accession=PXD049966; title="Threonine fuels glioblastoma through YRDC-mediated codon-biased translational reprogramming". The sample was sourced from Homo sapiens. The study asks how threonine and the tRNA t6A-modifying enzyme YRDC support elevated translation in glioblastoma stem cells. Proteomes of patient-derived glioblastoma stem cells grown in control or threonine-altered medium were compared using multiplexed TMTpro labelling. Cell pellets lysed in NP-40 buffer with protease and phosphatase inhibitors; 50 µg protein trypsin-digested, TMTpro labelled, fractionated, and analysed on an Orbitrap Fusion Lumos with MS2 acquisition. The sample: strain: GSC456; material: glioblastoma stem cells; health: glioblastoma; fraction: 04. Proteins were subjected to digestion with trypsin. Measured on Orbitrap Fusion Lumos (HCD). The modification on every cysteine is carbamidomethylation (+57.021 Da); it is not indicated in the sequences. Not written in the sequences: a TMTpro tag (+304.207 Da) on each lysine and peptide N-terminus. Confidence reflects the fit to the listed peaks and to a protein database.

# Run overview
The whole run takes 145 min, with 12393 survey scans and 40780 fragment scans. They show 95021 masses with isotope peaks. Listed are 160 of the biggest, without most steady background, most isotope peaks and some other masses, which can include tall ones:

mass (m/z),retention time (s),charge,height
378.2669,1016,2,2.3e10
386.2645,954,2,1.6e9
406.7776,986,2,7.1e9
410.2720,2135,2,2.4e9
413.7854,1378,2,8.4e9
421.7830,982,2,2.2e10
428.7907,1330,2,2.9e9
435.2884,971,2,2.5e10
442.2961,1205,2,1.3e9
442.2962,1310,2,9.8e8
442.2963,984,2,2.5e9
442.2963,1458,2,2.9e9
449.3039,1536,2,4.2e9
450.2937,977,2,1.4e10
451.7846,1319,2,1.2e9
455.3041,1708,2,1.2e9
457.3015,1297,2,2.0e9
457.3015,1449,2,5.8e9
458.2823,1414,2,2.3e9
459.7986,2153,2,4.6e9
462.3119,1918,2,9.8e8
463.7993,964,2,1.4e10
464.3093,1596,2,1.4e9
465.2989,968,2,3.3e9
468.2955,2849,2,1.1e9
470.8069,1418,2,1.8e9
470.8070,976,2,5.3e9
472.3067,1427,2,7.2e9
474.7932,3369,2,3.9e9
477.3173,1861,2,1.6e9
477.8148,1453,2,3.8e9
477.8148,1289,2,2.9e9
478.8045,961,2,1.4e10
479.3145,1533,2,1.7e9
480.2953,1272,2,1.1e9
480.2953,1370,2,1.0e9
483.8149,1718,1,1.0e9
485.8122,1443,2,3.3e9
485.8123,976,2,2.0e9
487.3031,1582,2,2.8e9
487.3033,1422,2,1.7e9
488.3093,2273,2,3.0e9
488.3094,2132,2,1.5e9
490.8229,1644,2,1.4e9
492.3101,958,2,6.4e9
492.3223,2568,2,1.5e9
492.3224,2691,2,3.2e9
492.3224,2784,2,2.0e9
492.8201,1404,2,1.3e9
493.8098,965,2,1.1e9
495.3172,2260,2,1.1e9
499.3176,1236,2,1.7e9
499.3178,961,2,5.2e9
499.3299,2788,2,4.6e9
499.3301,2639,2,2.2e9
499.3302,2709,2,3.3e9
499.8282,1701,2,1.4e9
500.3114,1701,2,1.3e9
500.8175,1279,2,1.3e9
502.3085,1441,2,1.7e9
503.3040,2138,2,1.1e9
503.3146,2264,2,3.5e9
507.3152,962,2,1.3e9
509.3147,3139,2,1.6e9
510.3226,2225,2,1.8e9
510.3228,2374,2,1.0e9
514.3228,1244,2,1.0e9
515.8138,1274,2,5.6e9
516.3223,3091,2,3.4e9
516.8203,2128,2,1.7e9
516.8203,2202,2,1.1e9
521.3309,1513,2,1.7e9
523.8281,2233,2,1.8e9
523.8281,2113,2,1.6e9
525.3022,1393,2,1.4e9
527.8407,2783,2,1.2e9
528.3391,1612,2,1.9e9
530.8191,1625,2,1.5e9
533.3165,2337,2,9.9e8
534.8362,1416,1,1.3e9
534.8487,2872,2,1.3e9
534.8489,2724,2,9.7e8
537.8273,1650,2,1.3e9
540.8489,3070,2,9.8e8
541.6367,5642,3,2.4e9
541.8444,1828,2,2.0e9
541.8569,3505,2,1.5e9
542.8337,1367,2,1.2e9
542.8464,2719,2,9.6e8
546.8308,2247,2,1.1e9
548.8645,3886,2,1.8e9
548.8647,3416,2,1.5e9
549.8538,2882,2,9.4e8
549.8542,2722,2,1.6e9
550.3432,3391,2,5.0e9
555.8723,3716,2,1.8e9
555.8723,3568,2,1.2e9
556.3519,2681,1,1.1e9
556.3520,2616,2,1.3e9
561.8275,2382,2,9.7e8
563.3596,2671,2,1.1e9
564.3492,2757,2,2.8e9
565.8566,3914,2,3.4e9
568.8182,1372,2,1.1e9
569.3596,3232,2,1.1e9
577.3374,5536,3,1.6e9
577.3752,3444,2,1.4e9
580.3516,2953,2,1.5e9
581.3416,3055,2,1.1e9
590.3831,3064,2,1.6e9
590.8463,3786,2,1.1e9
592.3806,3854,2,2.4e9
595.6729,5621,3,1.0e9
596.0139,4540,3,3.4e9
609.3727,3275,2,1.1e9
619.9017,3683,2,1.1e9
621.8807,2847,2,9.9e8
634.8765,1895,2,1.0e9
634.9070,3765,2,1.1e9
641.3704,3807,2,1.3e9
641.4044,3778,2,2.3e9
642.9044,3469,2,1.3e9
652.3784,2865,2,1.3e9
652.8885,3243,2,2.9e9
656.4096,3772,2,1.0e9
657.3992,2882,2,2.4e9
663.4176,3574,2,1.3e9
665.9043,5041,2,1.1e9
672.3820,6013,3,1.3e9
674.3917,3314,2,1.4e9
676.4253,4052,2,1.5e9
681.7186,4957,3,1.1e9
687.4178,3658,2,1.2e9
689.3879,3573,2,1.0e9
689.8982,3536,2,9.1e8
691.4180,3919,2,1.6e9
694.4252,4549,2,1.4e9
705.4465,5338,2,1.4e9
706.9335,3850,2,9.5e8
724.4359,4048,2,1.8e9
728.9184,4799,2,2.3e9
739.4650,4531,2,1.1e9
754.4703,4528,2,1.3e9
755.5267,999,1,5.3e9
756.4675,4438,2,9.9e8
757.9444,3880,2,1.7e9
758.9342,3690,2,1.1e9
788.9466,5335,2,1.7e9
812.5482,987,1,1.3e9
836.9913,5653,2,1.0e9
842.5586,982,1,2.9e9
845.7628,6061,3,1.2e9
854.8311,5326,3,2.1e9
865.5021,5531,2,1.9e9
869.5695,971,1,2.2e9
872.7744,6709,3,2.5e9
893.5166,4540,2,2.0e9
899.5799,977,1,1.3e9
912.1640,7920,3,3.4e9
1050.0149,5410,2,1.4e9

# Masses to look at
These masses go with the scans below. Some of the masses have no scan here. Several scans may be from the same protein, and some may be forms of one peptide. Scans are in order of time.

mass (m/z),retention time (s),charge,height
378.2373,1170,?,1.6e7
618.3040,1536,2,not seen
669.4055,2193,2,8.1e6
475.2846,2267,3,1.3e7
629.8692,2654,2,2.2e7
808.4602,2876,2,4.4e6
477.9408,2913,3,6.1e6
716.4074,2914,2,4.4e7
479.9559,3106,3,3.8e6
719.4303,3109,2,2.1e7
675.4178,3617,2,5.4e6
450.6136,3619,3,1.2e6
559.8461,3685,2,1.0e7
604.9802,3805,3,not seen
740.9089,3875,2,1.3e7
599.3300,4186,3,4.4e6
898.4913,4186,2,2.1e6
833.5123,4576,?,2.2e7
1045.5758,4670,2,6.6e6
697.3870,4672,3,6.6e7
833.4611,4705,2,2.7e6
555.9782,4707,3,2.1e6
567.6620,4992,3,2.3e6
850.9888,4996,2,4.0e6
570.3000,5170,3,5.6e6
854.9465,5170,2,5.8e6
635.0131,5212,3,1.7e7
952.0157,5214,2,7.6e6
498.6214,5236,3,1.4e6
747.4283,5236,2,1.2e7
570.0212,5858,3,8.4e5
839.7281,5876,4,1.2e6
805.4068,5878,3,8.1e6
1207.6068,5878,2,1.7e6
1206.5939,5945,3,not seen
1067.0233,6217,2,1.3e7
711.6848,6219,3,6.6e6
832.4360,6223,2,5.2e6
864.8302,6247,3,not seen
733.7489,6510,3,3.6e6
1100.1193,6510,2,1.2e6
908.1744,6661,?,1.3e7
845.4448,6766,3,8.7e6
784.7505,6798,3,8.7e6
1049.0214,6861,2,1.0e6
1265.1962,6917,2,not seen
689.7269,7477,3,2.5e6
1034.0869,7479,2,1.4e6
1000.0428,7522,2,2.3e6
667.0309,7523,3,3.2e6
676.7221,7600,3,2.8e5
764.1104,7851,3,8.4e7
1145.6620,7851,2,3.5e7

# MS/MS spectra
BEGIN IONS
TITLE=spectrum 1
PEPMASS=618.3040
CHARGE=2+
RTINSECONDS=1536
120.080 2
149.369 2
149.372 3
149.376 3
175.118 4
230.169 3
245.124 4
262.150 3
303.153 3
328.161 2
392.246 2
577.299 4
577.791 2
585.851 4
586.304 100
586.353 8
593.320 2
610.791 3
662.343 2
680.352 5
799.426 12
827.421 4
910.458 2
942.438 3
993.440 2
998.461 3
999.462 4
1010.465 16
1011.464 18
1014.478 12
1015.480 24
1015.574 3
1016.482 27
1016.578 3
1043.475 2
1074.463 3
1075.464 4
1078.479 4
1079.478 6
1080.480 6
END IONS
Shortlist:
1. SNSSFM(+15.99)SR (fairly confident)
Peak assignments: 120.080 F immonium | 175.118 y1 | 245.124 y2-NH3 | 262.150 y2 | 392.246 b1 | 586.304 p-CH4SO 2+ | 593.320 b3 | 662.343 b4-H2O | 680.352 b4 | 799.426 a5 | 827.421 b5 | 910.458 b6-CH4SO | 1043.475 b7-H2O

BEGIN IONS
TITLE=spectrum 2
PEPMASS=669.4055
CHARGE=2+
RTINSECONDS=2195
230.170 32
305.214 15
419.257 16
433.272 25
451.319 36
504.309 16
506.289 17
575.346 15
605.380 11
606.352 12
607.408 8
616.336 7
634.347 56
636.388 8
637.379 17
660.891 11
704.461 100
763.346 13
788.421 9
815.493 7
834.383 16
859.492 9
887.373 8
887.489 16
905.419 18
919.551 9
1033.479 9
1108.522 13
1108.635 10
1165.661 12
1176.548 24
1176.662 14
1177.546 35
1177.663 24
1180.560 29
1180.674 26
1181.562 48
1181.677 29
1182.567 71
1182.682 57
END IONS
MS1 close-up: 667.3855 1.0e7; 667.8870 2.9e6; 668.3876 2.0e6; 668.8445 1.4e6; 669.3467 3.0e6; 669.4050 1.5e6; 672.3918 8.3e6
Shortlist:
1. NSQPGVK (confident)
Peak assignments: 305.214 whole tag | 419.257 b1 | 451.319 y1 | 506.289 b2 | 606.352 a3 | 607.408 y3 | 616.336 b3-H2O | 634.347 b3 | 660.891 p-NH3 2+ | 704.461 y4 | 788.421 b5 | 815.493 y5-NH3 | 859.492 a6 | 887.489 b6 | 919.551 y6

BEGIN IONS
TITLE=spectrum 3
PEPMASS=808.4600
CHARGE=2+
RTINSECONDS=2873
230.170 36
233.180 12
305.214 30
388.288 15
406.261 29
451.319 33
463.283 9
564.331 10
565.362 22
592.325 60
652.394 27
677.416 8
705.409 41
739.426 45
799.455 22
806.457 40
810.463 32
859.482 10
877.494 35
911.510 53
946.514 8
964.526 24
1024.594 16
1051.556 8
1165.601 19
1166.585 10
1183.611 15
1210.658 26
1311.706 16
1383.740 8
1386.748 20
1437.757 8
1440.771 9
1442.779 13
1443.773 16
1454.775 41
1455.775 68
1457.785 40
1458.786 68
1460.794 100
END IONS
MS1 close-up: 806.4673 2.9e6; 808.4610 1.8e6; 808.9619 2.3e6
Shortlist:
1. TGEITASSNK (confident)
Peak assignments: 305.214 whole tag | 406.261 b1 | 451.319 y1 | 463.283 b2 | 564.331 a3 | 565.362 y2 | 592.325 b3 | 652.394 y3 | 677.416 a4 | 705.409 b4 | 739.426 y4 | 799.455 p-H2O 2+ | 806.457 b5 | 810.463 y5 | 859.482 b6-H2O | 877.494 b6 | 911.510 y6 | 946.514 b7-H2O | 964.526 b7 | 1024.594 y7 | 1051.556 b8 | 1165.601 b9 | 1210.658 y9

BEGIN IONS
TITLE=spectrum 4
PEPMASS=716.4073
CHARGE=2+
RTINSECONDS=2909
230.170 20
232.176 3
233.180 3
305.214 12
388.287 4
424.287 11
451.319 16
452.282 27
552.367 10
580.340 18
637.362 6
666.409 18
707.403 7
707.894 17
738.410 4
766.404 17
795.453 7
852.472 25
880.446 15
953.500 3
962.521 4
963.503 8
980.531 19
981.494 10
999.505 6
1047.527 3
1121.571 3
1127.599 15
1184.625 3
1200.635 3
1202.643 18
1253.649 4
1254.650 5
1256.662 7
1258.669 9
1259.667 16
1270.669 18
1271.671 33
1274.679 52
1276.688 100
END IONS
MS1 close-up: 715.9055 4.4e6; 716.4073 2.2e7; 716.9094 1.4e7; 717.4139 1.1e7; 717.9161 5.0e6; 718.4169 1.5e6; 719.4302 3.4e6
Shortlist:
1. FQGENTK (confident)
Peak assignments: 305.214 whole tag | 424.287 a1 | 451.319 y1 | 452.282 b1 | 552.367 y2 | 580.340 b2 | 637.362 b3 | 666.409 y3 | 707.403 p-H2O 2+ | 707.894 p-NH3 2+ | 738.410 a4 | 766.404 b4 | 795.453 y4 | 852.472 y5 | 880.446 b5 | 953.500 a6 | 962.521 y6-H2O | 980.531 y6 | 981.494 b6

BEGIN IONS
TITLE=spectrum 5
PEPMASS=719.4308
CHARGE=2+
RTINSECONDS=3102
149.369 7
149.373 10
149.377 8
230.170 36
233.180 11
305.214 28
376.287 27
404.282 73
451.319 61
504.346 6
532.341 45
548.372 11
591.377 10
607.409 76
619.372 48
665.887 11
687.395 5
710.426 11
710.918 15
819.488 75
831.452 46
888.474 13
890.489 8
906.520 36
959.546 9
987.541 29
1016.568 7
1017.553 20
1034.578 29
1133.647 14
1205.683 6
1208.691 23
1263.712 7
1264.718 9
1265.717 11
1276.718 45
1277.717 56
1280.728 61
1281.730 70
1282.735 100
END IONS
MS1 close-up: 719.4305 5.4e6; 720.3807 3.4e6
Shortlist:
1. VQSPDGVK (confident)
Peak assignments: 305.214 whole tag | 376.287 a1 | 404.282 b1 | 451.319 y1 | 504.346 a2 | 532.341 b2 | 591.377 a3 | 607.409 y3 | 619.372 b3 | 710.426 p-H2O 2+ | 710.918 p-NH3 2+ | 819.488 y5 | 831.452 b5 | 888.474 b6 | 906.520 y6 | 959.546 a7 | 987.541 b7 | 1016.568 y7-H2O | 1017.553 y7-NH3 | 1034.578 y7

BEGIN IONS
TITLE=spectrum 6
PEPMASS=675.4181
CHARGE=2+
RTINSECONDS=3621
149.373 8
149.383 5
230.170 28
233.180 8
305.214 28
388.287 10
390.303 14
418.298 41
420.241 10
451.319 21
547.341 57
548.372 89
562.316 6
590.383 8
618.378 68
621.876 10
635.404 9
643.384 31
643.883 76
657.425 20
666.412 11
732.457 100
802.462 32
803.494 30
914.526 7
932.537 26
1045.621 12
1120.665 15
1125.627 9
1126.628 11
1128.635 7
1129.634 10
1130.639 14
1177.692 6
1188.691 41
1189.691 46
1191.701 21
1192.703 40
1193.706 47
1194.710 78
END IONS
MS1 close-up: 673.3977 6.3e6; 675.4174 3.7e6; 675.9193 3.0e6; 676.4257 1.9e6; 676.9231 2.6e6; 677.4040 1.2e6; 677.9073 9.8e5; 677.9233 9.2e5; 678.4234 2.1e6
Shortlist:
1. LEAPSPK (confident)
Peak assignments: 305.214 whole tag | 390.303 a1 | 418.298 b1 | 451.319 y1 | 547.341 b2 | 548.372 y2 | 590.383 a3 | 618.378 b3 | 635.404 y3 | 666.412 p-H2O 2+ | 732.457 y4 | 802.462 b5 | 803.494 y5 | 914.526 y6-H2O | 932.537 y6

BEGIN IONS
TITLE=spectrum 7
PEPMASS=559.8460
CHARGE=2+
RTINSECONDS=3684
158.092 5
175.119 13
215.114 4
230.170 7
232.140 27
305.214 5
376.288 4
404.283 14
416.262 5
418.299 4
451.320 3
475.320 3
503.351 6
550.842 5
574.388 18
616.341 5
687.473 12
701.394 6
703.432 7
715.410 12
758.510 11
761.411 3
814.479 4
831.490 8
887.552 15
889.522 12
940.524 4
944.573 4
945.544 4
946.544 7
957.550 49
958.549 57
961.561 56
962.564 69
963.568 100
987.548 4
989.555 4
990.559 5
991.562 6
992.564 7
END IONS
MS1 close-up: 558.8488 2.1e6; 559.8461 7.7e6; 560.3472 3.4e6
Shortlist:
1. VVALAEGR (confident)
Peak assignments: 158.092 y1-NH3 | 175.119 y1 | 215.114 y2-NH3 | 232.140 y2 | 305.214 whole tag | 376.288 a1 | 404.283 b1 | 503.351 b2 | 550.842 p-H2O 2+ | 574.388 b3 | 616.341 y6 | 687.473 b4 | 715.410 y7 | 758.510 b5 | 887.552 b6 | 944.573 b7

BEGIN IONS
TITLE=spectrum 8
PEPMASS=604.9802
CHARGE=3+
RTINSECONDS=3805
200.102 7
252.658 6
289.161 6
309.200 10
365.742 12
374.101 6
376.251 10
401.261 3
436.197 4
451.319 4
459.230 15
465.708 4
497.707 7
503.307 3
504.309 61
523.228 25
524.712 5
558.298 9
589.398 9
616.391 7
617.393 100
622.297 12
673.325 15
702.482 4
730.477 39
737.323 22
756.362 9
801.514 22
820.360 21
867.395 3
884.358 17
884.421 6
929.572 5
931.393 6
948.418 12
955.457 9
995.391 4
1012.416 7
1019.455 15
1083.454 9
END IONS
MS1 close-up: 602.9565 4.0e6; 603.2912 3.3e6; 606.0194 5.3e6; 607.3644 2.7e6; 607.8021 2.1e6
Shortlist:
1. AQLLAQM(+15.99)DVSM(+15.99)GGR (confident)
Peak assignments: 200.102 int AQ | 289.161 y3 | 376.251 b1 | 436.197 y4 | 459.230 y5-CH4SO | 497.707 y9-H2O 2+ | 504.309 b2 | 523.228 y5 | 558.298 y6-CH4SO | 589.398 a3 | 617.393 b3 | 622.297 y6 | 673.325 y7-CH4SO | 702.482 a4 | 730.477 b4 | 737.323 y7 | 801.514 b5 | 820.360 y8-CH4SO | 884.358 y8 | 929.572 b6 | 948.418 y9-CH4SO | 995.391 y9-NH3 | 1012.416 y9 | 1019.455 y10-CH4SO | 1083.454 y10

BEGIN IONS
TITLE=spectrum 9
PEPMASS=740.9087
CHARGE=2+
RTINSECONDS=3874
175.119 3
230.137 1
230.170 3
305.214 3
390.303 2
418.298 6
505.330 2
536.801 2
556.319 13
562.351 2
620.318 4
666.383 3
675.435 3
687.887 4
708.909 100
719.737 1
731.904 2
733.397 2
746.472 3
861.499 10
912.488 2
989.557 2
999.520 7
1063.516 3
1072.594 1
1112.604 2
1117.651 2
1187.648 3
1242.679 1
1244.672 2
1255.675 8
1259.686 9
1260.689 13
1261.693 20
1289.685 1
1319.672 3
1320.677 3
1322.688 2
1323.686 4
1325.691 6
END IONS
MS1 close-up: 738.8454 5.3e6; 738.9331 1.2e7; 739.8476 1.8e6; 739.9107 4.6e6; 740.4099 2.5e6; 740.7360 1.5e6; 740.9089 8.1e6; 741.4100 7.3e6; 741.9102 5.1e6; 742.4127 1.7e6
Shortlist:
1. LSGLADQM(+15.99)VAR (confident)
Peak assignments: 175.119 y1 | 305.214 whole tag | 390.303 a1 | 418.298 b1 | 505.330 b2 | 556.319 y5-CH4SO | 562.351 b3 | 620.318 y5 | 675.435 b4 | 708.909 p-CH4SO 2+ | 731.904 p-H2O 2+ | 746.472 b5 | 861.499 b6 | 912.488 y9-CH4SO | 989.557 b7 | 999.520 y10-CH4SO | 1063.516 y10 | 1072.594 b8-CH4SO

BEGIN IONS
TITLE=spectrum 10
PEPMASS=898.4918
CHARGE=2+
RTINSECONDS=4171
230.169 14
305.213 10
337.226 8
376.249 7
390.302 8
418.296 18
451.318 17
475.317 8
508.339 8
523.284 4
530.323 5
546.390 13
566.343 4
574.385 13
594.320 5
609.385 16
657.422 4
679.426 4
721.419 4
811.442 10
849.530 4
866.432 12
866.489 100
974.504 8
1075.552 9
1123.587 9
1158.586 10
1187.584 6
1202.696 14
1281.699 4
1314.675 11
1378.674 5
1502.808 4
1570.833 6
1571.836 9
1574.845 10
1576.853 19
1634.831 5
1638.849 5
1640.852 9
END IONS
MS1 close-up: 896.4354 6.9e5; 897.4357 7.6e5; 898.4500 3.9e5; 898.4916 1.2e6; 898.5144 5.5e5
Shortlist:
1. LGVM(+15.99)TYSDTGK (confident)
Peak assignments: 305.213 whole tag | 390.302 a1 | 418.296 b1 | 451.318 y1 | 475.317 b2 | 508.339 y2 | 546.390 a3 | 574.385 b3 | 609.385 y3 | 657.422 b4-CH4SO | 721.419 b4 | 811.442 y5 | 866.489 p-CH4SO 2+ | 974.504 y6 | 1075.552 y7 | 1123.587 b8-CH4SO | 1158.586 y8-CH4SO | 1187.584 b8 | 1314.675 y10-CH4SO | 1378.674 y10
Another precursor seems to contribute: AM(+15.99)APQQGLLDK, charge 2, m/z 898.52; its peaks: 523.284 b2 | 566.343 y2 | 594.320 b3 | 679.426 y3 | 849.530 y5 | 1202.696 y8

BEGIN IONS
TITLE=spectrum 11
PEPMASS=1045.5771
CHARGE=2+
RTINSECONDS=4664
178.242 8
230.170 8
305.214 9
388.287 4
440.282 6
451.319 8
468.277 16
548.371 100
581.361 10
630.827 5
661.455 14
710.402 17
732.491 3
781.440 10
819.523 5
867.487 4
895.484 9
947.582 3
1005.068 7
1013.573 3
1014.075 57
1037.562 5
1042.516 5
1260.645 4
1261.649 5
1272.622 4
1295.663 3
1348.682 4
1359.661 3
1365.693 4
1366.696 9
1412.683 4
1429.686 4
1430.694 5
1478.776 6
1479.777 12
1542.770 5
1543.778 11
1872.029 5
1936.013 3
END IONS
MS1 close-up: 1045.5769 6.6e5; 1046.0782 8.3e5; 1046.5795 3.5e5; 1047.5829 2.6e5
Shortlist:
1. YLEANM(+15.99)TQSALPK (confident)
Peak assignments: 305.214 whole tag | 440.282 a1 | 451.319 y1 | 468.277 b1 | 548.371 y2 | 581.361 b2 | 661.455 y3 | 710.402 b3 | 732.491 y4 | 781.440 b4 | 819.523 y5 | 867.487 a5 | 895.484 b5 | 947.582 y6 | 1013.573 p-CH4SO 2+ | 1042.516 b6 | 1365.693 b10-CH4SO | 1429.686 b10 | 1430.694 b10 isotope | 1478.776 b11-CH4SO | 1542.770 b11

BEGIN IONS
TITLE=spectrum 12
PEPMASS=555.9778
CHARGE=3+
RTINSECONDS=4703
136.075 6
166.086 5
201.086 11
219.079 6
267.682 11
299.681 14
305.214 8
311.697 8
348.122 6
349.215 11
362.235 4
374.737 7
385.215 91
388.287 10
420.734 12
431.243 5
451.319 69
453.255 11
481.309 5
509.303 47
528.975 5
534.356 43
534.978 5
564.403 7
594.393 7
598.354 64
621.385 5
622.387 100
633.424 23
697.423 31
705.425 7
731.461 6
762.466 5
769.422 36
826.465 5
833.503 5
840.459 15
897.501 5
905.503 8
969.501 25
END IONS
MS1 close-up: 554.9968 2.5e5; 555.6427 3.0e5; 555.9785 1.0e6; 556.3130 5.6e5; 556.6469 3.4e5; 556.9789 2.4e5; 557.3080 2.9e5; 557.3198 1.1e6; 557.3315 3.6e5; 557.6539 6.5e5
Shortlist:
1. GFIM(+15.99)AEVM(+15.99)K (confident)
Peak assignments: 201.086 int AE | 219.079 int M(+15.99)A | 267.682 y2-CH4SO 2+ | 299.681 y2 2+ | 305.214 whole tag | 348.122 int M(+15.99)AE | 349.215 y3 2+ | 362.235 b1 | 451.319 y1 | 481.309 a2 | 509.303 b2 | 534.356 y2-CH4SO | 594.393 a3 | 598.354 y2 | 622.387 b3 | 633.424 y3-CH4SO | 697.423 y3 | 705.425 b4-CH4SO | 762.466 y4-CH4SO | 769.422 b4 | 826.465 y4 | 833.503 y5-CH4SO | 840.459 b5 | 897.501 y5 | 905.503 b6-CH4SO | 969.501 b6

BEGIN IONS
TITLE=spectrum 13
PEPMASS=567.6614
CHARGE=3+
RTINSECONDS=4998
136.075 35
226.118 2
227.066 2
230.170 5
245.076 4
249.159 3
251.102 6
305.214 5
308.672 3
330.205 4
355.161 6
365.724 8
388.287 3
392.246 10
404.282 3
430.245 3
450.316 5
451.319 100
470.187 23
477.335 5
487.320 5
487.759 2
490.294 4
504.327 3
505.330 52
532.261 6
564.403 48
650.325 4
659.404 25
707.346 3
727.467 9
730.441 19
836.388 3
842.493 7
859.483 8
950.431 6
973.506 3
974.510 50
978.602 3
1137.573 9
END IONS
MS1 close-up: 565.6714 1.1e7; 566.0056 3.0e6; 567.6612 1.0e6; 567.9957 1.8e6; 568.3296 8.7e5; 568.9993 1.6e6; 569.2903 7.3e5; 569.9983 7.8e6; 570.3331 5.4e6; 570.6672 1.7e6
Shortlist:
1. SLPGAEDYIK (confident)
Peak assignments: 136.075 Y immonium | 226.118 int PGA | 227.066 int ED-H2O | 245.076 int ED | 305.214 whole tag | 355.161 int PGAE | 392.246 b1 | 451.319 y1 | 470.187 int PGAED | 477.335 a2 | 487.320 b2-H2O | 505.330 b2 | 564.403 y2 | 659.404 b4 | 727.467 y3 | 730.441 b5 | 842.493 y4 | 859.483 b6 | 974.510 b7 | 1137.573 b8

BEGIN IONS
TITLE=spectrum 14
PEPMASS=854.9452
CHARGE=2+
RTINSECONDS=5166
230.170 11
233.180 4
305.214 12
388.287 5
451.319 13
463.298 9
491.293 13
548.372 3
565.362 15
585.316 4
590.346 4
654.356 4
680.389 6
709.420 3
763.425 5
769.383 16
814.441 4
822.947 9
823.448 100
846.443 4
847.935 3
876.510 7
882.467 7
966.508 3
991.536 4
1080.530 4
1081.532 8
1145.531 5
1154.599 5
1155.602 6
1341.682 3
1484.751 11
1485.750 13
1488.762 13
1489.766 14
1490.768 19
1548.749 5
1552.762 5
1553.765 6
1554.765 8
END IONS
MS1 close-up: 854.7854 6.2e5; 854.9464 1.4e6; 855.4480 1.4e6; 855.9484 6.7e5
Shortlist:
1. WYDLM(+15.99)DNK (confident)
Peak assignments: 305.214 whole tag | 451.319 y1 | 463.298 a1 | 491.293 b1 | 565.362 y2 | 654.356 b2 | 680.389 y3 | 763.425 y4-CH4SO | 769.383 b3 | 822.947 p-CH4SO 2+ | 876.510 y5-CH4SO | 882.467 b4 | 991.536 y6-CH4SO | 1080.530 b6-CH4SO | 1154.599 y7-CH4SO | 1155.602 y7-CH4SO isotope

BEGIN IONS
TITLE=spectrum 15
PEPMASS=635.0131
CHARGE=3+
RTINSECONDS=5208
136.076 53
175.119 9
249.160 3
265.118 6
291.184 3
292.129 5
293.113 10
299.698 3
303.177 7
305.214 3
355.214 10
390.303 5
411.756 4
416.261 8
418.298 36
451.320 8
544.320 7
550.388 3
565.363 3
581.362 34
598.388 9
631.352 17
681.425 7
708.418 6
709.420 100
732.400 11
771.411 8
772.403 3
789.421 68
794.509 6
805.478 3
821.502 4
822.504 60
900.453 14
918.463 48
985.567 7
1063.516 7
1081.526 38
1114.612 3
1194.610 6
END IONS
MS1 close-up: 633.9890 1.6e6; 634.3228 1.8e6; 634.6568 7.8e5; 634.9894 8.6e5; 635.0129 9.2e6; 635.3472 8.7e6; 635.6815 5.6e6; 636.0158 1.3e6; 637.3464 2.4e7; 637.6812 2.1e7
Shortlist:
1. IYQIYEGTSQIQR (confident)
Peak assignments: 136.076 Y immonium | 175.119 y1 | 265.118 int YE-CO | 292.129 int YQ | 293.113 int YE | 303.177 y2 | 305.214 whole tag | 390.303 a1 | 416.261 y3 | 418.298 b1 | 544.320 y4 | 581.362 b2 | 631.352 y5 | 681.425 a3 | 709.420 b3 | 732.400 y6 | 771.411 y7-H2O | 789.421 y7 | 794.509 a4 | 805.478 b4-NH3 | 822.504 b4 | 900.453 y8-H2O | 918.463 y8 | 985.567 b5 | 1063.516 y9-H2O | 1081.526 y9 | 1114.612 b6 | 1194.610 y10

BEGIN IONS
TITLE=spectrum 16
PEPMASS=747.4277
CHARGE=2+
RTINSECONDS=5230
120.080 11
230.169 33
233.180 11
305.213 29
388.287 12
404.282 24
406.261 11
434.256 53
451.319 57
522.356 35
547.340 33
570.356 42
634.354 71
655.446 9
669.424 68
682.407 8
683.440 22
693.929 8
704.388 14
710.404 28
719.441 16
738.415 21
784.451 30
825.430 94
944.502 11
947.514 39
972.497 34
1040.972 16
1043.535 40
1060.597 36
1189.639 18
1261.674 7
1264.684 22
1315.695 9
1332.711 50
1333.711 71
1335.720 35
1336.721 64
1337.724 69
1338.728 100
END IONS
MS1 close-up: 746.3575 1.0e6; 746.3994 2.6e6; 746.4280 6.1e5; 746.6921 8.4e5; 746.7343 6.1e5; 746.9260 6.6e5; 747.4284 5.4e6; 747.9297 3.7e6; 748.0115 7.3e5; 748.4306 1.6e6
Shortlist:
1. ELYDFAK (confident)
Peak assignments: 120.080 F immonium | 305.213 whole tag | 406.261 a1 | 434.256 b1 | 451.319 y1 | 522.356 y2 | 547.340 b2 | 669.424 y3 | 682.407 a3 | 710.404 b3 | 738.415 p-H2O 2+ | 784.451 y4 | 825.430 b4 | 944.502 a5 | 947.514 y5 | 972.497 b5 | 1043.535 b6 | 1060.597 y6

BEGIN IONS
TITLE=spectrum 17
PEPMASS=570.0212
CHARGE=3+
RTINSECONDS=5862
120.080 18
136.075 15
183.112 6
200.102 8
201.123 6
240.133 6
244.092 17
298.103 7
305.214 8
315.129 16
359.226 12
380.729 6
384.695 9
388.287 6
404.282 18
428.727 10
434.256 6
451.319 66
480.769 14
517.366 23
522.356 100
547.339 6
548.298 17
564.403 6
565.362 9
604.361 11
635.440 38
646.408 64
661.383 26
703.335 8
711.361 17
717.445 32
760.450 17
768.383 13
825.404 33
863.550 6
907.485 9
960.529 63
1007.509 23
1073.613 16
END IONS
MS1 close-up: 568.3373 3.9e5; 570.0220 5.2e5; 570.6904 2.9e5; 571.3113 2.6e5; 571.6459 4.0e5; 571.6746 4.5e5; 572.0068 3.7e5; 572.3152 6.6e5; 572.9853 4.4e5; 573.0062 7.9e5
Shortlist:
1. VLEAQDLIAK (confident)
Peak assignments: 200.102 int AQ | 244.092 int QD | 305.214 whole tag | 315.129 int AQD | 404.282 b1 | 451.319 y1 | 517.366 b2 | 522.356 y2 | 635.440 y3 | 646.408 b3 | 717.445 b4 | 863.550 y5 | 960.529 b6 | 1073.613 b7

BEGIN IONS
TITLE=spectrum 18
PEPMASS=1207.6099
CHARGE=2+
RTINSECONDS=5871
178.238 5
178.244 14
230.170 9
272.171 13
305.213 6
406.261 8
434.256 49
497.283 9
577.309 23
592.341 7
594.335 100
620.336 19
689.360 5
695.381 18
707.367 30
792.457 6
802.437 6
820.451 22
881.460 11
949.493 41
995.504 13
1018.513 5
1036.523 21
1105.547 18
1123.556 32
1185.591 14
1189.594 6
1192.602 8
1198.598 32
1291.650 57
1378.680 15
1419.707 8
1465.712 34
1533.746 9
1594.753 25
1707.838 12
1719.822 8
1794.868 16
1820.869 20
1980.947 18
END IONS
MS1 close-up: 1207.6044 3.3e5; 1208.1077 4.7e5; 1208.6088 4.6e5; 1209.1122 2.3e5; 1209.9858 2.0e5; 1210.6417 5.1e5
Shortlist:
1. EWSLESSPAQNWTPPQPR (confident)
Peak assignments: 272.171 y2 | 305.213 whole tag | 406.261 a1 | 434.256 b1 | 497.283 y4 | 577.309 y5-NH3 | 592.341 a2 | 594.335 y5 | 620.336 b2 | 689.360 b3-H2O | 695.381 y6 | 707.367 b3 | 792.457 a4 | 802.437 b4-H2O | 820.451 b4 | 881.460 y7 | 949.493 b5 | 995.504 y8 | 1018.513 b6-H2O | 1036.523 b6 | 1105.547 b7-H2O | 1123.556 b7 | 1198.598 p-H2O 2+ | 1291.650 b9 | 1378.680 y12 | 1419.707 b10 | 1465.712 y13 | 1533.746 b11 | 1594.753 y14 | 1707.838 y15 | 1719.822 b12 | 1794.868 y16 | 1820.869 b13 | 1980.947 y17

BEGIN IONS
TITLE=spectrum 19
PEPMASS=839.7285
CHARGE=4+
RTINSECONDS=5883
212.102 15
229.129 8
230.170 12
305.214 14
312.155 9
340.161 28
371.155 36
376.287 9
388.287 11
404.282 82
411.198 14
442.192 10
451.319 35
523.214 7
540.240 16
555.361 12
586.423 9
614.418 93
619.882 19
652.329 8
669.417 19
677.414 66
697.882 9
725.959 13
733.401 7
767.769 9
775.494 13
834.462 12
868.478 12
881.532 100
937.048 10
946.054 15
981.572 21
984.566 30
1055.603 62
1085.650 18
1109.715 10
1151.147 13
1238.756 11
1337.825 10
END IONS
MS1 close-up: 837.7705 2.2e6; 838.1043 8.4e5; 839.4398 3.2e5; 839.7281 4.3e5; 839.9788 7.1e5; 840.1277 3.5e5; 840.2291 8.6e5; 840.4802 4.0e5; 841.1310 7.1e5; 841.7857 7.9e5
Shortlist:
1. VPLPSADAPNQAEPDVLVEKPEK (confident)
Peak assignments: 212.102 int PN | 305.214 whole tag | 312.155 int PDV | 340.161 int PNQ | 371.155 int PSAD | 376.287 a1 | 404.282 b1 | 411.198 int APNQ | 442.192 int PSADA | 451.319 y1 | 540.240 int PNQAE | 555.361 y4 2+ | 586.423 a3 | 614.418 b3 | 619.882 y5 2+ | 669.417 y6 2+ | 677.414 y3 | 725.959 y7 2+ | 767.769 y15 3+ | 775.494 y8 2+ | 881.532 y10 2+ | 937.048 y11-H2O 2+ | 946.054 y11 2+ | 981.572 y12 2+ | 984.566 b7 | 1055.603 b8 | 1109.715 y4 | 1151.147 y15 2+ | 1238.756 y5 | 1337.825 y6

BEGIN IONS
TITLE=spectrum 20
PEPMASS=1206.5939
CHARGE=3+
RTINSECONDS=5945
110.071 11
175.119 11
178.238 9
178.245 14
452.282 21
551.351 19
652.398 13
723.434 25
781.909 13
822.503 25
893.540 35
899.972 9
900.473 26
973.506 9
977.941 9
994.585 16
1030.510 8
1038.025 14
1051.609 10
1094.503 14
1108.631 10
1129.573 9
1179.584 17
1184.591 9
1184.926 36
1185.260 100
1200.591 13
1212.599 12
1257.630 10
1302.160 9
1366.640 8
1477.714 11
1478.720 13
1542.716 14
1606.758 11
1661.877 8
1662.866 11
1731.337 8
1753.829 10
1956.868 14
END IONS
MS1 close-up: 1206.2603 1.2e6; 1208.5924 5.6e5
Shortlist:
1. FVTAVATGGPDNQVHFEGYQVSNQCM(+15.99)ALVR with an M+2 precursor (fairly confident)
Peak assignments: 110.071 H immonium | 175.119 y1 | 452.282 b1 | 551.351 b2 | 652.398 b3 | 723.434 b4 | 822.503 b5 | 893.540 b6 | 899.972 b15 2+ | 900.473 b15 2+ isotope | 973.506 b16 2+ | 977.941 y16 2+ | 994.585 b7 | 1030.510 y9-CH4SO | 1038.025 b17 2+ | 1051.609 b8 | 1094.503 y9 | 1108.631 b9 | 1129.573 y10-CH4SO | 1184.591 p-CH4SO 3+ | 1184.926 p-CH4SO 3+ isotope | 1185.260 p-CH4SO 3+ 2nd isotope | 1257.630 y11-CH4SO | 1477.714 y13-CH4SO | 1478.720 y13-CH4SO isotope | 1606.758 y14-CH4SO | 1661.877 b14 | 1662.866 b14 isotope | 1753.829 y15-CH4SO

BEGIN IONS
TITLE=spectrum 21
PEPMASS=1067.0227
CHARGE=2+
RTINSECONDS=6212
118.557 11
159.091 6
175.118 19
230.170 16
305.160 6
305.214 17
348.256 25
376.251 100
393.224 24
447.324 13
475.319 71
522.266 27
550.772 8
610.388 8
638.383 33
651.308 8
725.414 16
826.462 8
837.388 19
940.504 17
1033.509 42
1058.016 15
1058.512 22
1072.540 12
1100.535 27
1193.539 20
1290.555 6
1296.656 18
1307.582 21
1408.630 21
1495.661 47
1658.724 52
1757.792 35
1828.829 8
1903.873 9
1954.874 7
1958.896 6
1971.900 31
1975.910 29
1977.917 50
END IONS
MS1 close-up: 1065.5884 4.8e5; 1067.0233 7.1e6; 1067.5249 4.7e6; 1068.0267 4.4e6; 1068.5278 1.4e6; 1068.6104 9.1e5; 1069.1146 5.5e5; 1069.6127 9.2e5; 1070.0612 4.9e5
Shortlist:
1. AVYSTNCPVWEEAFR (confident)
Peak assignments: 159.091 W immonium | 175.118 y1 | 305.160 y2-NH3 | 305.214 whole tag | 348.256 a1 | 376.251 b1 | 393.224 y3 | 447.324 a2 | 475.319 b2 | 522.266 y4 | 610.388 a3 | 638.383 b3 | 651.308 y5 | 725.414 b4 | 826.462 b5 | 837.388 y6 | 940.504 b6 | 1033.509 y8 | 1058.016 p-H2O 2+ | 1058.512 p-NH3 2+ | 1072.540 a7 | 1100.535 b7 | 1193.539 y9 | 1290.555 y10-NH3 | 1296.656 b9 | 1307.582 y10 | 1408.630 y11 | 1495.661 y12 | 1658.724 y13 | 1757.792 y14

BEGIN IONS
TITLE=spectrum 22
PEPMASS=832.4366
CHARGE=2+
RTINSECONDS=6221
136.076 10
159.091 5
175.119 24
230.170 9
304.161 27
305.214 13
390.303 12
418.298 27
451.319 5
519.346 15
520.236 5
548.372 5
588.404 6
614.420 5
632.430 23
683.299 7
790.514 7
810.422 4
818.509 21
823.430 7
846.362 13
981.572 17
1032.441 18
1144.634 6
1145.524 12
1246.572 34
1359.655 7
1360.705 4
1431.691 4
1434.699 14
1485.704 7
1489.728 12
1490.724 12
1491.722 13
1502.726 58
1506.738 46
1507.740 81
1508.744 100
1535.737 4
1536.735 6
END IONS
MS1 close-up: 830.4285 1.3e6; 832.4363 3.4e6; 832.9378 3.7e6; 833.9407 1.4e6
Shortlist:
1. LTLWYYSEER (confident)
Peak assignments: 136.076 Y immonium | 159.091 W immonium | 175.119 y1 | 304.161 y2 | 305.214 whole tag | 390.303 a1 | 418.298 b1 | 519.346 b2 | 520.236 y4 | 614.420 b3-H2O | 632.430 b3 | 683.299 y5 | 790.514 a4 | 818.509 b4 | 823.430 p-H2O 2+ | 846.362 y6 | 981.572 b5 | 1032.441 y7 | 1144.634 b6 | 1145.524 y8 | 1246.572 y9 | 1360.705 b8

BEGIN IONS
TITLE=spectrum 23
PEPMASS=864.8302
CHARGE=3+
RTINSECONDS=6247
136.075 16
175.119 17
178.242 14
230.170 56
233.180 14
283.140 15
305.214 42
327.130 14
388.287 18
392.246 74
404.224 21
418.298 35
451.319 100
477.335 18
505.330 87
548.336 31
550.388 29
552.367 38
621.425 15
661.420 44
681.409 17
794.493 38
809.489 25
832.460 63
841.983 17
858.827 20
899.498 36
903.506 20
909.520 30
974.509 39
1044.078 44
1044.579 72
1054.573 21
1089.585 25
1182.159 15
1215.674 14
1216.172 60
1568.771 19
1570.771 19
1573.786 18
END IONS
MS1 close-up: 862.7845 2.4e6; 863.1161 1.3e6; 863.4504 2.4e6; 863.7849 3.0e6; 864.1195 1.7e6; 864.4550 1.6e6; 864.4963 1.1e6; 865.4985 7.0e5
Shortlist:
1. SLPGAEDYIKDLETK with an M+1 precursor (confident)
Peak assignments: 136.075 Y immonium | 305.214 whole tag | 392.246 b1 | 451.319 y1 | 477.335 a2 | 505.330 b2 | 548.336 int KD | 552.367 y2 | 661.420 int IKD | 681.409 y3 | 794.493 y4 | 809.489 y8 2+ | 841.983 b10 2+ | 858.827 p-NH3 3+ | 899.498 b11 2+ | 909.520 y5 | 974.509 b7 | 1044.078 y13 2+ | 1044.579 y13 2+ isotope

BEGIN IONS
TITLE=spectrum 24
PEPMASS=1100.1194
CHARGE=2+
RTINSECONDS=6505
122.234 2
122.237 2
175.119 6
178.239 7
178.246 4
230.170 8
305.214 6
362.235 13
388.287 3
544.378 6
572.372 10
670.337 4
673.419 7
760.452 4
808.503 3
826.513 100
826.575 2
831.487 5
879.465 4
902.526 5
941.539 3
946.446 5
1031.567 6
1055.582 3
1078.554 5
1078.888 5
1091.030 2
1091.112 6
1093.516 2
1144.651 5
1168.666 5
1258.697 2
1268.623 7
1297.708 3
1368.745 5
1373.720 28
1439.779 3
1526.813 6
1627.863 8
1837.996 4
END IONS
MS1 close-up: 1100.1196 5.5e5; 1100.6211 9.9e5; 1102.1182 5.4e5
Shortlist:
1. GPITSAAELNDPQSILLR (confident)
Peak assignments: 175.119 y1 | 305.214 whole tag | 362.235 b1 | 544.378 a3 | 572.372 b3 | 673.419 b4 | 760.452 b5 | 808.503 y7-H2O | 826.513 y7 | 831.487 b6 | 902.526 b7 | 941.539 y8 | 1031.567 b8 | 1055.582 y9 | 1091.112 p-H2O 2+ | 1144.651 b9 | 1168.666 y10 | 1258.697 b10 | 1297.708 y11 | 1368.745 y12 | 1373.720 b11 | 1439.779 y13 | 1526.813 y14 | 1627.863 y15 | 1837.996 y17
Another precursor seems to contribute: SYDFEFM(+15.99)QVEKPYESYIGANVR, charge 3, m/z 1099.55; its peaks: 670.337 b3 | 879.465 y8 | 946.446 b5 | 1093.516 b6 | 1268.623 y11

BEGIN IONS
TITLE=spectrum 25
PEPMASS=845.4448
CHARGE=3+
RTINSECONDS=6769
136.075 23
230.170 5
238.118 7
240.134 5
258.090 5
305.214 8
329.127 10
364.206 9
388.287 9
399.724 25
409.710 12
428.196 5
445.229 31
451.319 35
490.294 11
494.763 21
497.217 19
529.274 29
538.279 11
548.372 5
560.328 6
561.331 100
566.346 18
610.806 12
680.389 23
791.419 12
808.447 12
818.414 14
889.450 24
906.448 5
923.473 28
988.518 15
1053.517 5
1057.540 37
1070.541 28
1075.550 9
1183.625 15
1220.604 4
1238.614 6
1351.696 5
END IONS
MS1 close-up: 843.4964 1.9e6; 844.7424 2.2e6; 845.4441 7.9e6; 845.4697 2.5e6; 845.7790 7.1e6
Shortlist:
1. NAAPCAVSYLLFDQNDK (confident)
Peak assignments: 136.075 Y immonium | 240.134 int AAP | 258.090 int PC | 305.214 whole tag | 329.127 int APC | 428.196 int PCAV | 451.319 y1 | 490.294 b2 | 561.331 b3 | 566.346 y2 | 680.389 y3 | 791.419 y4-NH3 | 808.447 y4 | 818.414 b5 | 889.450 b6 | 906.448 y5-NH3 | 923.473 y5 | 988.518 b7 | 1053.517 y6-NH3 | 1057.540 b8-H2O | 1070.541 y6 | 1075.550 b8 | 1183.625 y7 | 1220.604 b9-H2O | 1238.614 b9 | 1351.696 b10

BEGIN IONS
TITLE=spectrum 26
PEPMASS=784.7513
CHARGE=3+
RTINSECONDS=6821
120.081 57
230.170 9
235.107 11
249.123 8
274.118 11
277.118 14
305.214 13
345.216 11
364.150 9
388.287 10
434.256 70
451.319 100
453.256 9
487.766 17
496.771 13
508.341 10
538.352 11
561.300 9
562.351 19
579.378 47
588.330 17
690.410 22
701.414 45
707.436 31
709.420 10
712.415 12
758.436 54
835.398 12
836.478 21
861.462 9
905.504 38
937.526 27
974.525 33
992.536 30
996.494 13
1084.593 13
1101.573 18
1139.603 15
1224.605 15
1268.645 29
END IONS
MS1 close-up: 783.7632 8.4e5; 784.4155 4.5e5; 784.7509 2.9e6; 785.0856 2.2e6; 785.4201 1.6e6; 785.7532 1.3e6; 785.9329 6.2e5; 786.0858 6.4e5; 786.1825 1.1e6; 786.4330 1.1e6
Shortlist:
1. EPGLGFSFEFTEQQK (confident)
Peak assignments: 120.081 F immonium | 235.107 int FS | 249.123 int FT | 277.118 int FE | 305.214 whole tag | 364.150 int SFE | 434.256 b1 | 451.319 y1 | 562.351 y2-NH3 | 579.378 y2 | 588.330 b3 | 690.410 y3-NH3 | 701.414 b4 | 707.436 y3 | 758.436 b5 | 836.478 y4 | 905.504 b6 | 937.526 y5 | 974.525 b7-H2O | 992.536 b7 | 1084.593 y6 | 1139.603 b8 | 1268.645 b9

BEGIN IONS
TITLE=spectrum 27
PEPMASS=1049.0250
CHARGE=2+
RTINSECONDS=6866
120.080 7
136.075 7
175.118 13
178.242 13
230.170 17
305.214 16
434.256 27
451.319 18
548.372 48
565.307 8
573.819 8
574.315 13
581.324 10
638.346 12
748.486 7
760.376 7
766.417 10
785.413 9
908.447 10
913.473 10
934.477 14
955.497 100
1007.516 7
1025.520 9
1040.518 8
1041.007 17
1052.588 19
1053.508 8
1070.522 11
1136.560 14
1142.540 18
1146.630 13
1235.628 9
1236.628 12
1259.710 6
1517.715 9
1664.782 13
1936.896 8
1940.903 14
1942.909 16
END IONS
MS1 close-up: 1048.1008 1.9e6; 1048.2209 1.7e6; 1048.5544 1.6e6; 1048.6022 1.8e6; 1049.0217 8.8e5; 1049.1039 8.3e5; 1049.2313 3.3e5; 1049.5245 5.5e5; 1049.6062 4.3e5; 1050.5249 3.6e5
Shortlist:
1. EFGFQNN(+0.98)GFSVYINR (confident)
Peak assignments: 120.080 F immonium | 136.075 Y immonium | 175.118 y1 | 305.214 whole tag | 434.256 b1 | 565.307 y4 | 581.324 b2 | 638.346 b3 | 785.413 b4 | 913.473 b5 | 955.497 y8 | 1070.522 y9 | 1142.540 b7

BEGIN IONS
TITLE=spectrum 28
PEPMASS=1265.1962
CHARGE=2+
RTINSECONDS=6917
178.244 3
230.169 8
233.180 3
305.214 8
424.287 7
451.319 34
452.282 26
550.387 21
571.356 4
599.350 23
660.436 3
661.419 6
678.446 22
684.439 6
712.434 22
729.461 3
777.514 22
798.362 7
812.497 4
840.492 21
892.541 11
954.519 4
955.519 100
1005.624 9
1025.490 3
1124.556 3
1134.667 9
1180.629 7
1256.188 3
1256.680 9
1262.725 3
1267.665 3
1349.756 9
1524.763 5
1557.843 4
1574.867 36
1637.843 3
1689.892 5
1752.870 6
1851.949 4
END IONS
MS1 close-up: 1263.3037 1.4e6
Shortlist:
1. FFLQDPQSQELDVQVK (confident)
Peak assignments: 305.214 whole tag | 424.287 a1 | 451.319 y1 | 452.282 b1 | 550.387 y2 | 571.356 a2 | 599.350 b2 | 660.436 y3-H2O | 661.419 y3-NH3 | 678.446 y3 | 684.439 a3 | 712.434 b3 | 777.514 y4 | 812.497 a4 | 840.492 b4 | 892.541 y5 | 955.519 b5 | 1005.624 y6 | 1134.667 y7 | 1180.629 b7 | 1256.188 p-H2O 2+ | 1256.680 p-NH3 2+ | 1262.725 y8 | 1267.665 b8 | 1349.756 y9 | 1524.763 b10 | 1557.843 y11-NH3 | 1574.867 y11 | 1637.843 b11 | 1689.892 y12 | 1752.870 b12 | 1851.949 b13

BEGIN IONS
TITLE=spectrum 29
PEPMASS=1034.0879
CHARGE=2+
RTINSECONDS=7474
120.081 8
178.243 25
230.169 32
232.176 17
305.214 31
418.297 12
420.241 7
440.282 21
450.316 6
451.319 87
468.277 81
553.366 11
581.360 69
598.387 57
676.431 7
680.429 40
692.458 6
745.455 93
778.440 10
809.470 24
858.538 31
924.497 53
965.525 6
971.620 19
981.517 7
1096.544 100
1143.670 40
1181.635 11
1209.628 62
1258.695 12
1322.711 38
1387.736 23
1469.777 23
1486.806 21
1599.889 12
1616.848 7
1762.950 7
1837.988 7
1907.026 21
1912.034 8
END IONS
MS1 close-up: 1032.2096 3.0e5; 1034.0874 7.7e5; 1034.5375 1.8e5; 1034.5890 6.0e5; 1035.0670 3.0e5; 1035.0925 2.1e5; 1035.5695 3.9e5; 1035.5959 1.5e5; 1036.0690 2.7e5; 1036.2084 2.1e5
Shortlist:
1. YIVEDGDIIFFK (confident)
Peak assignments: 120.081 F immonium | 305.214 whole tag | 440.282 a1 | 451.319 y1 | 468.277 b1 | 553.366 a2 | 581.360 b2 | 598.387 y2 | 680.429 b3 | 745.455 y3 | 809.470 b4 | 858.538 y4 | 924.497 b5 | 971.620 y5 | 981.517 b6 | 1096.544 b7 | 1143.670 y7 | 1181.635 a8 | 1209.628 b8 | 1258.695 y8 | 1322.711 b9 | 1387.736 y9 | 1469.777 b10 | 1486.806 y10 | 1599.889 y11 | 1616.848 b11

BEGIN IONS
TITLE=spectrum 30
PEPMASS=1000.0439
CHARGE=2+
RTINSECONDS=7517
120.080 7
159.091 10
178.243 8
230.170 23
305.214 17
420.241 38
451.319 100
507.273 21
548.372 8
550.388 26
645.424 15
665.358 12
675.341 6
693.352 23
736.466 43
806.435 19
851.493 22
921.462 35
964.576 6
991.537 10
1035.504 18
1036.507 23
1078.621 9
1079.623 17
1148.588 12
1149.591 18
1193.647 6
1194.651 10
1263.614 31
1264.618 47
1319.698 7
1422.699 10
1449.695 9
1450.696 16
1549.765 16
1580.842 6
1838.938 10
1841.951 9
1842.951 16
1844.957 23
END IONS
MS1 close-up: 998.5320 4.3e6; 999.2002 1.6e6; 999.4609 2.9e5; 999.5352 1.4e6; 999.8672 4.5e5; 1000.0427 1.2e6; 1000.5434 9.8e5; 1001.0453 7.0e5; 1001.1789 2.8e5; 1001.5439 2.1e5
Shortlist:
1. DSWLDNIDWVK (confident)
Peak assignments: 159.091 W immonium | 305.214 whole tag | 420.241 b1 | 451.319 y1 | 507.273 b2 | 550.388 y2 | 665.358 a3 | 675.341 b3-H2O | 693.352 b3 | 736.466 y3 | 806.435 b4 | 851.493 y4 | 921.462 b5 | 964.576 y5 | 991.537 p-NH3 2+ | 1035.504 b6 | 1036.507 b6 isotope | 1078.621 y6 | 1148.588 b7 | 1193.647 y7 | 1263.614 b8 | 1264.618 b8 isotope | 1449.695 b9

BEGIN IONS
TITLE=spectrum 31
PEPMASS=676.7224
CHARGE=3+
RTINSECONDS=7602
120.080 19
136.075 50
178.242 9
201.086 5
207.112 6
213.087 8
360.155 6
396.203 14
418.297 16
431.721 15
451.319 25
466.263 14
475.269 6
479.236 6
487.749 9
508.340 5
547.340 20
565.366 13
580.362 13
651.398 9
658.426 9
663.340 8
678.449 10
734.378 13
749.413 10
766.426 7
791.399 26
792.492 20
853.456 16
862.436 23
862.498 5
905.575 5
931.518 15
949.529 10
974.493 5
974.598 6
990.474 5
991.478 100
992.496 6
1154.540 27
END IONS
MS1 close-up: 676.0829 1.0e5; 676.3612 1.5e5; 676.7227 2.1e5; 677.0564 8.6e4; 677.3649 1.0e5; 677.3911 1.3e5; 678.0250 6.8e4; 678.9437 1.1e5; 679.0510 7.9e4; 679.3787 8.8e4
Shortlist:
1. LEW(+15.99)LSLLSDAEK (leaning)
Peak assignments: 418.297 b1 | 451.319 y1 | 547.340 b2 | 580.362 y2 | 651.398 y3 | 749.413 b3 | 766.426 y4 | 853.456 y5 | 862.498 b4 | 931.518 b5-H2O | 949.529 b5

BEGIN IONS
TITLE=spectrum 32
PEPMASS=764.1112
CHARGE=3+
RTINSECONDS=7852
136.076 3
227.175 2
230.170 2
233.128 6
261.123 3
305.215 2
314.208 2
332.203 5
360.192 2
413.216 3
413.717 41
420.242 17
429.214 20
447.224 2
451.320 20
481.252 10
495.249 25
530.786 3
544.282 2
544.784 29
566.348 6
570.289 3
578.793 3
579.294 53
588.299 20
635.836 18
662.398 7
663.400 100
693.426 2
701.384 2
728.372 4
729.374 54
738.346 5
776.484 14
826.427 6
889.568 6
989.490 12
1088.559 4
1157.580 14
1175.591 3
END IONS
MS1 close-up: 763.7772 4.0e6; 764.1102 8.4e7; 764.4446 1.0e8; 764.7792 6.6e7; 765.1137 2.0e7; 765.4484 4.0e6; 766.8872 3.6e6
Shortlist:
1. DPPDPYVSLLLLPDK (confident)
Peak assignments: 136.076 Y immonium | 227.175 int LL | 233.128 int PY-CO | 261.123 int PY | 305.215 whole tag | 314.208 int SLL | 332.203 y3 2+ | 360.192 int PYV | 420.242 b1 | 447.224 int PYVS | 451.320 y1 | 566.348 y2 | 663.400 y3 | 701.384 a4 | 729.374 b4 | 776.484 y4 | 826.427 b5 | 889.568 y5 | 989.490 b6 | 1088.559 b7 | 1157.580 b8-H2O | 1175.591 b8

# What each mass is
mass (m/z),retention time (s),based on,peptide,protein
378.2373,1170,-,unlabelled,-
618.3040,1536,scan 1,SNSSFM(+15.99)SR,ESYT1
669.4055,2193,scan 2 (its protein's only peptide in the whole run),NSQPGVK,RBM34 (rests on one peptide)
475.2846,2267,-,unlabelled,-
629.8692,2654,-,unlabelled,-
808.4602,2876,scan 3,TGEITASSNK,NPLOC4
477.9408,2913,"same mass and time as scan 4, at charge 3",FQGENTK,CCDC124
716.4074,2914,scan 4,FQGENTK,CCDC124
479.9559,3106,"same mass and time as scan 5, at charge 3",VQSPDGVK,NPLOC4
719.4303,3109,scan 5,VQSPDGVK,NPLOC4
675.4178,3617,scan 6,LEAPSPK,PDZD8
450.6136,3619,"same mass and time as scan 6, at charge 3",LEAPSPK,PDZD8
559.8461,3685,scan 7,VVALAEGR,ARFGAP1
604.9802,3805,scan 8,AQLLAQM(+15.99)DVSM(+15.99)GGR,YME1L1
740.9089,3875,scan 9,LSGLADQM(+15.99)VAR,CD2BP2
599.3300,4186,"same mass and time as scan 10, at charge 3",LGVM(+15.99)TYSDTGK,YME1L1
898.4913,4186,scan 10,LGVM(+15.99)TYSDTGK,YME1L1
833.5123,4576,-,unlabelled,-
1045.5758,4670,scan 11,YLEANM(+15.99)TQSALPK,OLA1
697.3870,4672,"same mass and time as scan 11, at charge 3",YLEANM(+15.99)TQSALPK,OLA1
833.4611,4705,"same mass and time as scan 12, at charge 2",GFIM(+15.99)AEVM(+15.99)K,OLA1
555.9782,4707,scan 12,GFIM(+15.99)AEVM(+15.99)K,OLA1
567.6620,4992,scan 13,SLPGAEDYIK,CRTAP
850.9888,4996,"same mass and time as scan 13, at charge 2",SLPGAEDYIK,CRTAP
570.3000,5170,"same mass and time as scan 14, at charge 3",WYDLM(+15.99)DNK,ESYT1
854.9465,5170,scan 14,WYDLM(+15.99)DNK,ESYT1
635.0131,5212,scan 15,IYQIYEGTSQIQR,ACADM
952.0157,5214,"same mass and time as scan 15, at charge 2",IYQIYEGTSQIQR,ACADM
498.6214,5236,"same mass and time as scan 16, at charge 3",ELYDFAK,CRTAP
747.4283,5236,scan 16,ELYDFAK,CRTAP
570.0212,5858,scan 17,VLEAQDLIAK,ESYT1
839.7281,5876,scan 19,VPLPSADAPNQAEPDVLVEKPEK,PDZD8
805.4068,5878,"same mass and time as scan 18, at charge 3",EWSLESSPAQNWTPPQPR,ARFGAP1
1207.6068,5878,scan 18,EWSLESSPAQNWTPPQPR,ARFGAP1
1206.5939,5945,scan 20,FVTAVATGGPDNQVHFEGYQVSNQCM(+15.99)ALVR with an M+2 precursor,NPLOC4
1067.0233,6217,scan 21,AVYSTNCPVWEEAFR,ESYT1
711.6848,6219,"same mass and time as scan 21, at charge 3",AVYSTNCPVWEEAFR,ESYT1
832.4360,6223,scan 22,LTLWYYSEER,ESYT1
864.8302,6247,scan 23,SLPGAEDYIKDLETK with an M+1 precursor,CRTAP
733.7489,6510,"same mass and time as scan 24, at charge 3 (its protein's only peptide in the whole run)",GPITSAAELNDPQSILLR,ENG (rests on one peptide)
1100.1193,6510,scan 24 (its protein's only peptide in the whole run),GPITSAAELNDPQSILLR,ENG (rests on one peptide)
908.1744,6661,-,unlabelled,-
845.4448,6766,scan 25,NAAPCAVSYLLFDQNDK,CRTAP
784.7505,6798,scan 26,EPGLGFSFEFTEQQK,ACADM
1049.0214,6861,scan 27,EFGFQNN(+0.98)GFSVYINR,NPLOC4
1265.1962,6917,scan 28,FFLQDPQSQELDVQVK,ESYT1
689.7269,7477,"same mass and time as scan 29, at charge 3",YIVEDGDIIFFK,OLA1
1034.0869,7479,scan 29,YIVEDGDIIFFK,OLA1
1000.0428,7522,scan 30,DSWLDNIDWVK,CD2BP2
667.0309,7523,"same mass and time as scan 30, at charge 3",DSWLDNIDWVK,CD2BP2
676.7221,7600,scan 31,LEW(+15.99)LSLLSDAEK (uncertain),"ESYT1, if the peptide is right"
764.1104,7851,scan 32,DPPDPYVSLLLLPDK,ESYT1
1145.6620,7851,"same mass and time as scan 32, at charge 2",DPPDPYVSLLLLPDK,ESYT1

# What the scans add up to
- Scans 1, 14, 17, 21, 22, 28 and 32: 7 peptides of Extended synaptotagmin-1 (ESYT1, Q9BSJ8). These scans cover residues 516-546, 653-662, 977-986, 1004-1018, 1061-1068 and 1092-1099 of its 1104 residues. Scan 31 may belong here too.
- Scans 3, 5, 20 and 27: 4 peptides of Nuclear protein localization protein 4 homolog (NPLOC4, Q8TAT6). These scans cover residues 9-16, 36-50, 53-62 and 367-396 of its 608 residues.
- Scans 6 and 19: 2 peptides of PDZ domain-containing protein 8 (PDZD8, Q8NEN9). These scans cover residues 599-621 and 757-763 of its 1154 residues.
- Scans 7 and 18: 2 peptides of ADP-ribosylation factor GTPase-activating protein 1 (ARFGAP1, Q8N6T3). These scans cover residues 115-140 of its 406 residues.
- Scans 8 and 10: 2 peptides of ATP-dependent zinc metalloprotease YME1L1 (YME1L1, Q96TA2). These scans cover residues 645-658 and 698-708 of its 773 residues.
- Scans 9 and 30: 2 peptides of CD2 antigen cytoplasmic tail-binding protein 2 (CD2BP2, O95400). These scans cover residues 117-127 and 202-212 of its 341 residues.
- Scans 11, 12 and 29: 3 peptides of Obg-like ATPase 1 (OLA1, Q9NTK5). These scans cover residues 282-294, 341-349 and 375-386 of its 396 residues.
- Scans 13, 16, 23 and 25: 4 peptides of Cartilage-associated protein (CRTAP, O75718). These scans cover residues 190-204, 313-329 and 370-376 of its 401 residues.
- Scans 15 and 26: 2 peptides of Medium-chain specific acyl-CoA dehydrogenase, mitochondrial (ACADM, P11310). These scans cover residues 32-46 and 396-408 of its 421 residues.